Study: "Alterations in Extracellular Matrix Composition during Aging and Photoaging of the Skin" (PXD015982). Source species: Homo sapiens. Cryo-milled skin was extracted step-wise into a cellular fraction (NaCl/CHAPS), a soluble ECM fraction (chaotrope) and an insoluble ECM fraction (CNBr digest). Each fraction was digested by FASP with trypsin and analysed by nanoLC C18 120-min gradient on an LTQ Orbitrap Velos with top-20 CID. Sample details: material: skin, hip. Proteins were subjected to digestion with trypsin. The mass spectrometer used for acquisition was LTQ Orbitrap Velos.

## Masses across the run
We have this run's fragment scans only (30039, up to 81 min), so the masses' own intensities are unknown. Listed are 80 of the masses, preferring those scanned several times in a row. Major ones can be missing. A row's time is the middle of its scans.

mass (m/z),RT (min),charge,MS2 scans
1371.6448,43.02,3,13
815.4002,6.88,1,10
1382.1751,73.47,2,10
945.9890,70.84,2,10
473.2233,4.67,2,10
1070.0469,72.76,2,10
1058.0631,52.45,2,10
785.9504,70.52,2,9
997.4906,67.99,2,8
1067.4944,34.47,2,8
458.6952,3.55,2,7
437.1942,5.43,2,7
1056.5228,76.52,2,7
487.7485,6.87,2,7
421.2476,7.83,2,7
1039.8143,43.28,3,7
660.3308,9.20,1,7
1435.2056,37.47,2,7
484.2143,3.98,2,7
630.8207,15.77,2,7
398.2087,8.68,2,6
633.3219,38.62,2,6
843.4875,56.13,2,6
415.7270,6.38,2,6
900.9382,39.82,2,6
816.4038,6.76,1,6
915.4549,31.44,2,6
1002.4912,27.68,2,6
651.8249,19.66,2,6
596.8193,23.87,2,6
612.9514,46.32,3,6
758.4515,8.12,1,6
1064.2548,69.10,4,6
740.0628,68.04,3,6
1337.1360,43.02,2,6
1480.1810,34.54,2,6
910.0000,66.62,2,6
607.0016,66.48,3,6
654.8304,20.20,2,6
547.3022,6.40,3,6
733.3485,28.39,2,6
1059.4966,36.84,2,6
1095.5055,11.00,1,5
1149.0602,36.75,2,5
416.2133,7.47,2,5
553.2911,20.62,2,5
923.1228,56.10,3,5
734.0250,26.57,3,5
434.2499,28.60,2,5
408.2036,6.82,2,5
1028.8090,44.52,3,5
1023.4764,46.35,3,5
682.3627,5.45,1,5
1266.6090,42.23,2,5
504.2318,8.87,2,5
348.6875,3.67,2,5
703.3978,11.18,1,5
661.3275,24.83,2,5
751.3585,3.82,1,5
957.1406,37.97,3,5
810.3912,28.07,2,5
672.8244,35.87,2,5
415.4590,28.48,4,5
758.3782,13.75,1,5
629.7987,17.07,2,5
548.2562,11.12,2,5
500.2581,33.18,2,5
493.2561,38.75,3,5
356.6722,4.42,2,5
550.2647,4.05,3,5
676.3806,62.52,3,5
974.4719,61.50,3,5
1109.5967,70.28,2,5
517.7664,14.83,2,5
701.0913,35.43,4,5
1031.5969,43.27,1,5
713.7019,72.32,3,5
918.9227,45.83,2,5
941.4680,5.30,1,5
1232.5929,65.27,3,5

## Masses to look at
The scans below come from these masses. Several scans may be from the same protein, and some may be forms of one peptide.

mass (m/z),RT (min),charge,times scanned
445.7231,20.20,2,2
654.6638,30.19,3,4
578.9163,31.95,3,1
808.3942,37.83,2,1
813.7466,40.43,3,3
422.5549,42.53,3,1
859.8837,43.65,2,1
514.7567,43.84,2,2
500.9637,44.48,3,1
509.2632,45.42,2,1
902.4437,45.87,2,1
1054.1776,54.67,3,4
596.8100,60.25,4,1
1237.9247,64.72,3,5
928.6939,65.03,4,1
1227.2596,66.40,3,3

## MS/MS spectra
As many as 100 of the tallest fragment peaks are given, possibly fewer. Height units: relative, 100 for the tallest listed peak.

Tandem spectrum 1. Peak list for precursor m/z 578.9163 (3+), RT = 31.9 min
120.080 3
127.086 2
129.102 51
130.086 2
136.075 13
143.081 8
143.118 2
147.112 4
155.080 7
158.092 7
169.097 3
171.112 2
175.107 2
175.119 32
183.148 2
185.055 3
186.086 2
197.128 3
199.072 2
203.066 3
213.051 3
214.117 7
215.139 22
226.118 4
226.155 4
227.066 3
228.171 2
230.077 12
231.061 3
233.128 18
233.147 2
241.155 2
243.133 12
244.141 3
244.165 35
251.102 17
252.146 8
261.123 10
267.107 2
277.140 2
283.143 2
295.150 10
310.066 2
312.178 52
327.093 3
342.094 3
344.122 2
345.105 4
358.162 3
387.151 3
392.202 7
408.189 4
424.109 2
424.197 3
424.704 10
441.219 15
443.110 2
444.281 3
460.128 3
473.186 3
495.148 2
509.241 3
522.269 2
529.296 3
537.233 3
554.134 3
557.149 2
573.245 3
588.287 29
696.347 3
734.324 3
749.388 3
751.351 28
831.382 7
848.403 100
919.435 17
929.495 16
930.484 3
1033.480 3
Labelled peaks: 175.119 -> y1, 312.178 -> y2, 441.219 -> y3, 588.287 -> y4, 751.351 -> y5, 848.403 -> y6, 424.704 -> y6²⁺, 919.435 -> y7, 1033.480 -> y8, 243.133 -> b2, 358.162 -> b3, 473.186 -> b4, 158.092 -> y1-NH3, 295.150 -> y2-NH3, 424.197 -> y3-NH3, 734.324 -> y5-NH3, 831.382 -> y6-NH3, 215.139 -> a2, 573.245 -> p-NH3³⁺, 169.097 -> internal-AP, 186.086 -> internal-NA, 203.066 -> internal-DD-CO, 230.077 -> internal-DN, 231.061 -> internal-DD, 233.128 -> internal-PY-CO, 261.123 -> internal-PY, 267.107 -> internal-EH, 344.122 -> internal-NDN, 345.105 -> internal-DDN, 408.189 -> internal-PYF, 460.128 -> internal-DDND, 537.233 -> internal-PYFE, 120.080 -> Imm-F, 136.075 -> Imm-Y
Putative IDs:
- IEDDNDNAPYFEHR: confident, 99%
From: Desmocollin-1 (DSC1, Q08554)

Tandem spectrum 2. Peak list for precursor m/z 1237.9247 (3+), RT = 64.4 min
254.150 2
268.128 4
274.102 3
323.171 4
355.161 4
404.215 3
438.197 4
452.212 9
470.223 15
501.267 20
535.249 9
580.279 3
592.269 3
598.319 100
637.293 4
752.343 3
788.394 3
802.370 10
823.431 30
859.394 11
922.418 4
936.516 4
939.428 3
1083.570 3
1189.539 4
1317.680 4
Labelled peaks: 404.215 -> y3, 501.267 -> y4, 598.319 -> y5, 823.431 -> y7, 936.516 -> y8, 1083.570 -> y9, 1317.680 -> y11, 274.102 -> b3, 752.343 -> b9, 922.418 -> b11, 1189.539 -> b14, 580.279 -> b7-H2O, 637.293 -> b8-H2O, 254.150 -> internal-GPV, 268.128 -> internal-GPP(+15.99), 323.171 -> internal-PQP, 355.161 -> internal-PQE, 438.197 -> internal-P(+15.99)GPP(+15.99)G, 452.212 -> internal-PPQE, 535.249 -> internal-PP(+15.99)GPP(+15.99)G
Putative IDs:
- TGDAGPVGPP(+15.99)GPP(+15.99)GP(+15.99)P(+15.99)GPPGPPSAGFDFSFLPQPPQEK: unlikely, 15%
- TGDAGPVGPP(+15.99)GP(+15.99)PGPP(+15.99)GPP(+15.99)GPPSAGFDFSFLPQPPQEK: unlikely, 15%
- other: likely, 70%
From: Collagen alpha-1(I) chain (COL1A1, P02452), if the peptide is right

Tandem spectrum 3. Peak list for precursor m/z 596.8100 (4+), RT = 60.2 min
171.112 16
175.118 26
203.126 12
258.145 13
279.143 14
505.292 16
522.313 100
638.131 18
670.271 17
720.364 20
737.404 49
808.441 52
Labelled peaks: 175.118 -> y1, 522.313 -> y4, 737.404 -> y6, 808.441 -> y7, 171.112 -> b2, 505.292 -> y4-NH3, 258.145 -> internal-GLS
Putative IDs:
- LGLSFNSISAVDN(+0.98)GSLANTPHLR: possible, 50%
- LGLSFN(+0.98)SISAVDNGSLANTPHLR: unlikely, 10%
- other: possible, 40%
From: Decorin (DCN, P07585), if the peptide is right

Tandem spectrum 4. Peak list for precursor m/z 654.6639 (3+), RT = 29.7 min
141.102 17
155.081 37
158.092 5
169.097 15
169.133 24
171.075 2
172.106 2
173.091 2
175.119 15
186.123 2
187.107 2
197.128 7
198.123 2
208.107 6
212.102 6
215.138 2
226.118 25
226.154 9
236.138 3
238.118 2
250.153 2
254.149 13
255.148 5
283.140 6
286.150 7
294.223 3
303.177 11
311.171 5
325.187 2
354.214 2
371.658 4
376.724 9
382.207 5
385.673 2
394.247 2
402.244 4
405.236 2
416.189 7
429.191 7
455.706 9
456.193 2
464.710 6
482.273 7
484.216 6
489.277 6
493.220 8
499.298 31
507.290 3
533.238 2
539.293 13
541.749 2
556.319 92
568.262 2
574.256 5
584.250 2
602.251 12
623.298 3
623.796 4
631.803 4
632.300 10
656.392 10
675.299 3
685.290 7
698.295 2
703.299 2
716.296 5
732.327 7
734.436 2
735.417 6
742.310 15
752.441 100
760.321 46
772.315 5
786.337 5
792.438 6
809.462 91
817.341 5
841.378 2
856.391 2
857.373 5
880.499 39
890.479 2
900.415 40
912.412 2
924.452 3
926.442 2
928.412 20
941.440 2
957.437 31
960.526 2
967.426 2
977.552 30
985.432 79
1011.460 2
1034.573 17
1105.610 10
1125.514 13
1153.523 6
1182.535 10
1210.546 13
Labelled peaks: 175.119 -> y1, 303.177 -> y3, 402.244 -> y4, 499.298 -> y5, 250.153 -> y5²⁺, 556.319 -> y6, 752.441 -> y8, 376.724 -> y8²⁺, 809.462 -> y9, 405.236 -> y9²⁺, 880.499 -> y10, 977.552 -> y11, 489.277 -> y11²⁺, 1034.573 -> y12, 1105.610 -> y13, 416.189 -> b4, 602.251 -> b6, 703.299 -> b7, 760.321 -> b8, 857.373 -> b9, 429.191 -> b9²⁺, 928.412 -> b10, 464.710 -> b10²⁺, 985.432 -> b11, 493.220 -> b11²⁺, 541.749 -> b12²⁺, 1153.523 -> b13, 1210.546 -> b14, 158.092 -> y1-NH3, 286.150 -> y3-NH3, 482.273 -> y5-NH3, 539.293 -> y6-NH3, 735.417 -> y8-NH3, 792.438 -> y9-NH3, 960.526 -> y11-NH3, 685.290 -> b7-H2O, 742.310 -> b8-H2O, 371.658 -> b8-H2O²⁺, 455.706 -> b10-H2O²⁺, 456.193 -> b10-NH3²⁺, 967.426 -> b11-H2O, 484.216 -> b11-H2O²⁺, 533.238 -> b12-NH3²⁺, 568.262 -> b13-H2O²⁺, 574.256 -> a6, 732.327 -> a8, 900.415 -> a10, 957.437 -> a11, 141.102 -> internal-PA-CO, 155.081 -> internal-GP, 169.097 -> internal-PA, 169.133 -> internal-PV-CO, 197.128 -> internal-PV, 226.118 -> internal-GPA, 254.149 -> internal-GPV, 283.140 -> internal-GPAG, 311.171 -> internal-GPVG, 325.187 -> internal-AGPV, 507.290 -> internal-PVGPVG
Putative IDs:
- SGDRGETGPAGPAGPVGPVGAR: confident, 99%
From: Collagen alpha-1(I) chain (COL1A1, P02452)

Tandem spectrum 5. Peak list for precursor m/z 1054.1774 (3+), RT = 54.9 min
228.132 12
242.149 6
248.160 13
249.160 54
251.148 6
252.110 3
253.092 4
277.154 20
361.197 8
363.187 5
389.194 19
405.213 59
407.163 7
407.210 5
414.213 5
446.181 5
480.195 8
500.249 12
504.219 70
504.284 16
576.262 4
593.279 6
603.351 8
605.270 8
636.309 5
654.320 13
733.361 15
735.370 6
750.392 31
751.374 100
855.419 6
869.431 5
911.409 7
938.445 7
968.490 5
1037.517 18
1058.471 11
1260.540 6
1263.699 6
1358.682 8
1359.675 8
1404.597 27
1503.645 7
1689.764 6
Labelled peaks: 248.160 -> y2, 363.187 -> y3, 500.249 -> y4, 654.320 -> y6, 751.374 -> y7, 911.409 -> y8, 1058.471 -> y9, 1260.540 -> y11, 1404.597 -> y13, 1503.645 -> y14, 1689.764 -> y16, 277.154 -> b2, 405.213 -> b3, 504.284 -> b4, 603.351 -> b5, 1358.682 -> b11, 636.309 -> y6-H2O, 733.361 -> y7-H2O, 249.160 -> a2, 228.132 -> internal-QV, 242.149 -> internal-IQ, 251.148 -> internal-LH, 252.110 -> internal-HN, 253.092 -> internal-HN(+0.98), 389.194 -> internal-PPGH, 414.213 -> internal-YLH, 480.195 -> internal-HNNN, 504.219 -> internal-PPGHN(+0.98), 605.270 -> internal-PPGHN(+0.98)T, 1359.675 -> b11 13C
Putative IDs:
- YIQVVYLHNNNISVVGSSDFC(+57.02)PPGHN(+0.98)TK: confident, 99%
From: Decorin (DCN, P07585)

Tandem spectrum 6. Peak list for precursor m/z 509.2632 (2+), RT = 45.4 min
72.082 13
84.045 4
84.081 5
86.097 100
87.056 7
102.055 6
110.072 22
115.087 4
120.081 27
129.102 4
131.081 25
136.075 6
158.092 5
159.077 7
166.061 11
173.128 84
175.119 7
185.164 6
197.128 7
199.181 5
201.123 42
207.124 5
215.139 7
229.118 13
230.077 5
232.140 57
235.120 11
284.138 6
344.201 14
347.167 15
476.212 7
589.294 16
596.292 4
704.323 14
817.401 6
Labelled peaks: 175.119 -> y1, 232.140 -> y2, 347.167 -> y3, 476.212 -> y4, 589.294 -> y5, 704.323 -> y6, 817.401 -> y7, 201.123 -> b2, 158.092 -> y1-NH3, 173.128 -> a2, 229.118 -> internal-LD, 84.045 -> Imm-E-H2O, 86.097 -> Imm-L/I, 102.055 -> Imm-E
Putative IDs:
- SLLDLEN(+0.98)GR: confident, 99%
From: Periplakin (PPL, O60437)

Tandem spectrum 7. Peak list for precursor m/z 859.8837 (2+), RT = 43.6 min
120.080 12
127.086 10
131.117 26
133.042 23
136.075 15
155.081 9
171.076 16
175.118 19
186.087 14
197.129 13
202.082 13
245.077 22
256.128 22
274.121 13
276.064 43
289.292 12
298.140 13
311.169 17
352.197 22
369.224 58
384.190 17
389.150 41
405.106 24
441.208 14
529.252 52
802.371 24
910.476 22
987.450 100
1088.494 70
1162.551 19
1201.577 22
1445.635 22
Labelled peaks: 175.118 -> y1, 369.224 -> y3, 529.252 -> y4, 802.371 -> y6, 987.450 -> y8, 1088.494 -> y9, 1201.577 -> y10, 1445.635 -> y12, 274.121 -> b2, 389.150 -> b3, 352.197 -> y3-NH3, 186.087 -> internal-GQ, 245.077 -> internal-DE, 276.064 -> internal-C(+57.02)D, 405.106 -> internal-C(+57.02)DE, 133.042 -> Imm-C(cam)
Putative IDs:
- LC(+57.02)DELTGQC(+57.02)IC(+57.02)PPR: confident, 99%
From: Laminin subunit alpha-5 (LAMA5, O15230)

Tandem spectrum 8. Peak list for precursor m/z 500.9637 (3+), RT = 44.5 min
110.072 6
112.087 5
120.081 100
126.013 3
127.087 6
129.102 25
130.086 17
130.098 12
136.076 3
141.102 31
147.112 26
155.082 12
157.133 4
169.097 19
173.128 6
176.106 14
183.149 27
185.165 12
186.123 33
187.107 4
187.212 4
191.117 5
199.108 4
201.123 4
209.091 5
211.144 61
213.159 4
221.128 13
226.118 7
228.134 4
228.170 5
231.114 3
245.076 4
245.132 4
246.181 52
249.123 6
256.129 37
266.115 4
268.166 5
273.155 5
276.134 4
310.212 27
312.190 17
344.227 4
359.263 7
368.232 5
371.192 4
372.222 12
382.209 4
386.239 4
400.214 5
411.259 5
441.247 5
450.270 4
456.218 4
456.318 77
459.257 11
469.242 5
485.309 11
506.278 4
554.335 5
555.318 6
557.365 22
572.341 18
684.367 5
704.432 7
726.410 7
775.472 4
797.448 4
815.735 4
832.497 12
Labelled peaks: 147.112 -> y1, 246.181 -> y2, 359.263 -> y3, 456.318 -> y4, 557.365 -> y5, 704.432 -> y6, 775.472 -> y7, 832.497 -> y8, 201.123 -> b2, 386.239 -> b3, 485.309 -> b4, 572.341 -> b5, 726.410 -> b7, 797.448 -> b8, 129.102 -> y1-H2O, 130.086 -> y1-NH3, 228.170 -> y2-H2O, 368.232 -> b3-H2O, 554.335 -> b5-H2O, 555.318 -> b5-NH3, 173.128 -> a2, 127.087 -> internal-PG-CO, 155.082 -> internal-PG, 169.097 -> internal-VS-H2O, 183.149 -> internal-PL-CO, 185.165 -> internal-LV-CO, 187.107 -> internal-VS, 199.108 -> internal-TP, 211.144 -> internal-PL, 213.159 -> internal-LV, 221.128 -> internal-FT-CO, 226.118 -> internal-PGA, 231.114 -> internal-FT-H2O, 249.123 -> internal-FT, 273.155 -> internal-SK(+57.02), 276.134 -> internal-GAF, 310.212 -> internal-PLV, 312.190 -> internal-TPL, 372.222 -> internal-SK(+57.02)V, 411.259 -> internal-TPLV, 459.257 -> internal-SK(+57.02)VS, 120.081 -> Imm-F
Putative IDs:
- ISK(+57.02)VSPGAFTPLVK: likely, 80%
- (+57.02)-ISKVSPGAFTPLVK: unlikely, 5%
From: Decorin (DCN, P07585)

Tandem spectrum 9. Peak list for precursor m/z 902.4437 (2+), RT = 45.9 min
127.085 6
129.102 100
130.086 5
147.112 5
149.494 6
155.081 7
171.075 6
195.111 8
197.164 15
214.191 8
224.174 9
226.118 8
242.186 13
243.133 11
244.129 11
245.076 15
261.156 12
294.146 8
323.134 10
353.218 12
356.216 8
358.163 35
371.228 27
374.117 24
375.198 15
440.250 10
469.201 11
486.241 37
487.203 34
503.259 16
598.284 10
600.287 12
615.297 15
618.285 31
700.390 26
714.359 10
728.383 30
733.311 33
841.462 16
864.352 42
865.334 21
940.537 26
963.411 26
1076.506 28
Labelled peaks: 147.112 -> y1, 261.156 -> y2, 375.198 -> y3, 503.259 -> y4, 618.285 -> y5, 733.311 -> y6, 864.352 -> y7, 963.411 -> y8, 1076.506 -> y9, 242.186 -> b2, 371.228 -> b3, 615.297 -> b5, 728.383 -> b6, 841.462 -> b7, 940.537 -> b8, 129.102 -> y1-H2O, 130.086 -> y1-NH3, 244.129 -> y2-NH3, 224.174 -> b2-H2O, 353.218 -> b3-H2O, 214.191 -> a2, 700.390 -> a6, 243.133 -> internal-LE, 245.076 -> internal-ED, 356.216 -> internal-EIL, 358.163 -> internal-LED, 374.117 -> internal-EDE, 487.203 -> internal-LEDE
Putative IDs:
- KLEDEILVMDDQNNK: confident, 99%
From: Myosin-11 (MYH11, P35749)

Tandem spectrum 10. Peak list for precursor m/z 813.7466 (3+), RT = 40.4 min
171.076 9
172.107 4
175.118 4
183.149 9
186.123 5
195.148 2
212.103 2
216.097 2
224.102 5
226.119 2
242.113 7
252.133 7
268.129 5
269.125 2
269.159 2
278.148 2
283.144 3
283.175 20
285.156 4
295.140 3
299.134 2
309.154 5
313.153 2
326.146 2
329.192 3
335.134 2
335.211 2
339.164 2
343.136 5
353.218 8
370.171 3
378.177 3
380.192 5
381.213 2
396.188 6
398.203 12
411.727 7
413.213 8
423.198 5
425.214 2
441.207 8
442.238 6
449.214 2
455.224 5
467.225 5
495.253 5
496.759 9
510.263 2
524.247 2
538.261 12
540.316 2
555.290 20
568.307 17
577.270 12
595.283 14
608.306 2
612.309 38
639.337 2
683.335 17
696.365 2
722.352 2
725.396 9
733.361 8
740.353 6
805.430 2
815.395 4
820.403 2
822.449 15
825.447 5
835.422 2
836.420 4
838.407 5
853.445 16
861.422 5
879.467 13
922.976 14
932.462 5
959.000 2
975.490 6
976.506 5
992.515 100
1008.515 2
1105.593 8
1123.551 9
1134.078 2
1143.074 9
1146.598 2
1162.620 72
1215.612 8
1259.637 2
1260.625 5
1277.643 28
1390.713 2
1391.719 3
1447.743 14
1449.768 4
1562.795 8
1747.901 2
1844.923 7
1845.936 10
Labelled peaks: no assignments
Putative IDs: no confident match

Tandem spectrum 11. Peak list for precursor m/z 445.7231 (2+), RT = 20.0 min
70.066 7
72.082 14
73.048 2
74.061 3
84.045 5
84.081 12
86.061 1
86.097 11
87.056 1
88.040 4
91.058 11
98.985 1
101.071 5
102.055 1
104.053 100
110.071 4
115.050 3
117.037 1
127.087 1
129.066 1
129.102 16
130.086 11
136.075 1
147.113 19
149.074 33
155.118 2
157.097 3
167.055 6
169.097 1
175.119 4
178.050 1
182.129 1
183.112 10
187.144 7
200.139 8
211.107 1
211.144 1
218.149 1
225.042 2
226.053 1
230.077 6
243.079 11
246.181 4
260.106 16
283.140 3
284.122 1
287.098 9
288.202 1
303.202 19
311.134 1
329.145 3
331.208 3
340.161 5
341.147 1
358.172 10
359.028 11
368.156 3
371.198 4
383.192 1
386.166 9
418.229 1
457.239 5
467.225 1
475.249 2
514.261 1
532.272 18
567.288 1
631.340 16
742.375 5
Labelled peaks: 147.113 -> y1, 246.181 -> y2, 303.202 -> y3, 418.229 -> y4, 475.249 -> y5, 532.272 -> y6, 631.340 -> y7, 260.106 -> b2, 129.102 -> y1-H2O, 130.086 -> y1-NH3, 457.239 -> y5-H2O, 514.261 -> y6-H2O, 742.375 -> y8-NH3, 371.198 -> y8-H2O²⁺, 243.079 -> b2-NH3, 87.056 -> internal-GG-CO, 115.050 -> internal-GG, 157.097 -> internal-VG, 230.077 -> internal-GGD, 287.098 -> internal-GGDG, 329.145 -> internal-VGGD, 72.082 -> Imm-V, 84.045 -> Imm-Q-NH3, 84.081 -> Imm-K-NH3, 88.040 -> Imm-D, 101.071 -> Imm-Q, 104.053 -> Imm-M
Putative IDs:
- MQVGGDGVK: confident, 99%
From: Neuroblast differentiation-associated protein AHNAK (AHNAK, Q09666)

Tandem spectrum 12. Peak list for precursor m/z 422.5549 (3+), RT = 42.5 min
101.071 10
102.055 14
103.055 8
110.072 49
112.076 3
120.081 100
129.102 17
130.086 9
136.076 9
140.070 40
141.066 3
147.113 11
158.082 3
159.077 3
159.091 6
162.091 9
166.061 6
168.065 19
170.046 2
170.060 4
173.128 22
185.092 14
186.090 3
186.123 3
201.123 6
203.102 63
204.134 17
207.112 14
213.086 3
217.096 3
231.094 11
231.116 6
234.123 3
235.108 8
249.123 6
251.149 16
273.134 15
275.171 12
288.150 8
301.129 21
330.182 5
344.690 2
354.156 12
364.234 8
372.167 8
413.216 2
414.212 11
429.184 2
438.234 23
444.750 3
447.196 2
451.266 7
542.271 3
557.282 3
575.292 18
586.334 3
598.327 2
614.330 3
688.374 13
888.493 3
Labelled peaks: 147.113 -> y1, 204.134 -> y2, 275.171 -> y3, 438.234 -> y4, 575.292 -> y5, 288.150 -> y5²⁺, 688.374 -> y6, 344.690 -> y6²⁺, 888.493 -> y8, 444.750 -> y8²⁺, 129.102 -> y1-H2O, 130.086 -> y1-NH3, 186.123 -> y2-H2O, 213.086 -> b2-H2O, 203.102 -> a2, 173.128 -> internal-SI-CO, 201.123 -> internal-SI, 207.112 -> internal-FS-CO, 217.096 -> internal-FS-H2O, 235.108 -> internal-FS, 251.149 -> internal-IH, 273.134 -> internal-HY-CO, 301.129 -> internal-HY, 364.234 -> internal-IIH, 372.167 -> internal-HYA, 414.212 -> internal-IHY, 429.184 -> internal-HYAG, 451.266 -> internal-SIIH, 102.055 -> Imm-E, 110.072 -> Imm-H, 120.081 -> Imm-F, 136.076 -> Imm-Y
Putative IDs:
- TEFSIIHYAGK: confident, 99%
From: Myosin-11 (MYH11, P35749)

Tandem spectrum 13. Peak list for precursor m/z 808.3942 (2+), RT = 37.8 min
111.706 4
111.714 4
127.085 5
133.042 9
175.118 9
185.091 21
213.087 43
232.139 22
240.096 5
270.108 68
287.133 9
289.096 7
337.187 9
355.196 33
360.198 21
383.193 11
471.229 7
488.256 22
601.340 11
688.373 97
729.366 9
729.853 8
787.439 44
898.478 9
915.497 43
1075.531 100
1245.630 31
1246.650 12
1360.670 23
Labelled peaks: 175.118 -> y1, 232.139 -> y2, 360.198 -> y3, 488.256 -> y4, 601.340 -> y5, 688.373 -> y6, 787.439 -> y7, 915.497 -> y8, 1075.531 -> y9, 1245.630 -> y11, 1360.670 -> y12, 729.366 -> y13²⁺, 471.229 -> y4-NH3, 898.478 -> y8-NH3, 185.091 -> internal-SP, 213.087 -> internal-PD, 270.108 -> internal-PDG, 289.096 -> internal-C(+57.02)Q, 383.193 -> internal-PDGL, 133.042 -> Imm-C(cam)
Putative IDs:
- ASPDGLC(+57.02)QVSLQQGR: confident, 99%
From: Laminin subunit alpha-5 (LAMA5, O15230)

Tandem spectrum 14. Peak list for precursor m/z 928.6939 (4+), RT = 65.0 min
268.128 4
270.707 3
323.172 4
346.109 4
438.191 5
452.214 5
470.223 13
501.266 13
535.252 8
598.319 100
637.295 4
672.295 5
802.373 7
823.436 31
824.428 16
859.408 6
Labelled peaks: 501.266 -> y4, 598.319 -> y5, 823.436 -> y7, 637.295 -> b8-H2O, 268.128 -> internal-P(+15.99)GP, 323.172 -> internal-PQP, 452.214 -> internal-PPQE, 535.252 -> internal-P(+15.99)P(+15.99)GPPG
Putative IDs:
- TGDAGPVGP(+15.99)P(+15.99)GP(+15.99)P(+15.99)GPPGPPGPPSAGFDFSFLPQPPQEK: unlikely, 10%
- TGDAGPVGP(+15.99)P(+15.99)GP(+15.99)PGPP(+15.99)GPPGPPSAGFDFSFLPQPPQEK: unlikely, 10%
- TGDAGPVGP(+15.99)P(+15.99)GP(+15.99)PGPPGPP(+15.99)GPPSAGFDFSFLPQPPQEK: unlikely, 10%
- other: likely, 70%
From: Collagen alpha-1(I) chain (COL1A1, P02452), if the peptide is right

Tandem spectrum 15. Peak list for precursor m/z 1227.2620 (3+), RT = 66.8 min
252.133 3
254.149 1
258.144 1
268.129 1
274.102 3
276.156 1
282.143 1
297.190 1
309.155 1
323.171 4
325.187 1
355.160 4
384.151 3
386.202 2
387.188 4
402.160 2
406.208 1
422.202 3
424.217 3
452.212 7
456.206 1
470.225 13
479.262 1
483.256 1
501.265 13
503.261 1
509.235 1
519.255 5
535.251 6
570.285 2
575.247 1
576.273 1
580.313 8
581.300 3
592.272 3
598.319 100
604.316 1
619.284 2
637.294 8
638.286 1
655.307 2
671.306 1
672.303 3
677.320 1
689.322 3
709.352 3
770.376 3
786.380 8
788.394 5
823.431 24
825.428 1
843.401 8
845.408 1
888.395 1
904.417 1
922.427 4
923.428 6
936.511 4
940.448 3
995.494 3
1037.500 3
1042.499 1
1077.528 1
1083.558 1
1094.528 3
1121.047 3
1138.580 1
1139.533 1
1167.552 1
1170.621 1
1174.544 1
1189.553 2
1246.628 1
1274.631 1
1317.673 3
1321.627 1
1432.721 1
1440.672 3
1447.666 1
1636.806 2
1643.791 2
Labelled peaks: 276.156 -> y2, 501.265 -> y4, 598.319 -> y5, 823.431 -> y7, 936.511 -> y8, 1170.621 -> y10, 1317.673 -> y11, 1432.721 -> y12, 1636.806 -> y14, 1274.631 -> y25²⁺, 274.102 -> b3, 402.160 -> b5, 655.307 -> b8, 922.427 -> b11, 1189.553 -> b14, 1440.672 -> b17, 258.144 -> y2-H2O, 386.202 -> y3-H2O, 387.188 -> y3-NH3, 483.256 -> y4-H2O, 580.313 -> y5-H2O, 581.300 -> y5-NH3, 709.352 -> y6-NH3, 845.408 -> y15-H2O²⁺, 384.151 -> b5-H2O, 637.294 -> b8-H2O, 904.417 -> b11-H2O, 252.133 -> internal-GPP, 254.149 -> internal-GPV, 268.129 -> internal-GPP(+15.99), 282.143 -> internal-PPS, 309.155 -> internal-GPPG, 323.171 -> internal-PQP, 325.187 -> internal-AGPV, 355.160 -> internal-PQE, 406.208 -> internal-PGPPG, 422.202 -> internal-P(+15.99)GPPG, 452.212 -> internal-PPQE, 503.261 -> internal-PPGPPG, 519.255 -> internal-PP(+15.99)GPPG, 535.251 -> internal-PP(+15.99)GPP(+15.99)G, 575.247 -> internal-PSAGFD
Putative IDs:
- TGDAGPVGPP(+15.99)GPP(+15.99)GPPGPPGPPSAGFDFSFLPQPPQEK: unlikely, 35%
- other: likely, 65%
From: Collagen alpha-1(I) chain (COL1A1, P02452), if the peptide is right

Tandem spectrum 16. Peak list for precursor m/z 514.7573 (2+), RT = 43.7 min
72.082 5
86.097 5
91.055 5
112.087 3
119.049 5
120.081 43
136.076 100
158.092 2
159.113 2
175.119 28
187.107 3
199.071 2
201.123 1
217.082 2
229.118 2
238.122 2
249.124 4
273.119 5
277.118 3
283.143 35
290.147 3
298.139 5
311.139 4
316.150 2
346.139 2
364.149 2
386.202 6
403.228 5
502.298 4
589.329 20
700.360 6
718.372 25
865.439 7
Labelled peaks: 175.119 -> y1, 290.147 -> y2, 403.228 -> y3, 502.298 -> y4, 589.329 -> y5, 718.372 -> y6, 865.439 -> y7, 311.139 -> b2, 158.092 -> y1-NH3, 273.119 -> y2-NH3, 386.202 -> y3-NH3, 700.360 -> y6-H2O, 283.143 -> a2, 159.113 -> internal-SV-CO, 187.107 -> internal-SV, 199.071 -> internal-ES-H2O, 201.123 -> internal-LD-CO, 217.082 -> internal-ES, 229.118 -> internal-LD, 249.124 -> internal-FE-CO, 277.118 -> internal-FE, 298.139 -> internal-ESV-H2O, 316.150 -> internal-ESV, 346.139 -> internal-FES-H2O, 364.149 -> internal-FES, 72.082 -> Imm-V, 86.097 -> Imm-L/I, 112.087 -> Imm-R-NH3, 120.081 -> Imm-F, 136.076 -> Imm-Y
Putative IDs:
- YFESVLDR: confident, 99%
From: Dermatopontin (DPT, Q07507)

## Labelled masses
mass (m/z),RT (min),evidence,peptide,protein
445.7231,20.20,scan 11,MQVGGDGVK,AHNAK
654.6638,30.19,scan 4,SGDRGETGPAGPAGPVGPVGAR,COL1A1
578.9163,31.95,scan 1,IEDDNDNAPYFEHR,DSC1
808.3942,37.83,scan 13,ASPDGLC(+57.02)QVSLQQGR,LAMA5
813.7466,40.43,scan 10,unlabelled,-
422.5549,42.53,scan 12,TEFSIIHYAGK,MYH11
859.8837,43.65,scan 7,LC(+57.02)DELTGQC(+57.02)IC(+57.02)PPR,LAMA5
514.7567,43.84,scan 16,YFESVLDR,DPT
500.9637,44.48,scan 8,ISK(+57.02)VSPGAFTPLVK (site uncertain),DCN
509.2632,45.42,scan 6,SLLDLEN(+0.98)GR,PPL
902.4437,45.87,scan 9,KLEDEILVMDDQNNK,MYH11
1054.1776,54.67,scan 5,YIQVVYLHNNNISVVGSSDFC(+57.02)PPGHN(+0.98)TK,DCN
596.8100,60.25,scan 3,LGLSFNSISAVDN(+0.98)GSLANTPHLR (only a guess),"DCN, if the peptide is right"
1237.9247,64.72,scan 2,TGDAGPVGPP(+15.99)GPP(+15.99)GP(+15.99)P(+15.99)GPPGPPSAGFDFSFLPQPPQEK (only a guess),"COL1A1, if the peptide is right"
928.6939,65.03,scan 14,TGDAGPVGP(+15.99)P(+15.99)GP(+15.99)P(+15.99)GPPGPPGPPSAGFDFSFLPQPPQEK (only a guess),"COL1A1, if the peptide is right"
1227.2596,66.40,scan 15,TGDAGPVGPP(+15.99)GPP(+15.99)GPPGPPGPPSAGFDFSFLPQPPQEK (only a guess),"COL1A1, if the peptide is right"

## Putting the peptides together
- Scans 5 and 8: 2 peptides of Decorin (DCN, P07585). These scans cover residues 117-130 and 293-320 of its 359 residues. Scan 3 may belong here too.
- Scans 7 and 13: 2 peptides of Laminin subunit alpha-5 (LAMA5, O15230). These scans cover residues 1490-1503 and 3166-3180 of its 3695 residues.
- Scans 9 and 12: 2 peptides of Myosin-11 (MYH11, P35749). These scans cover residues 573-583 and 982-996 of its 1972 residues.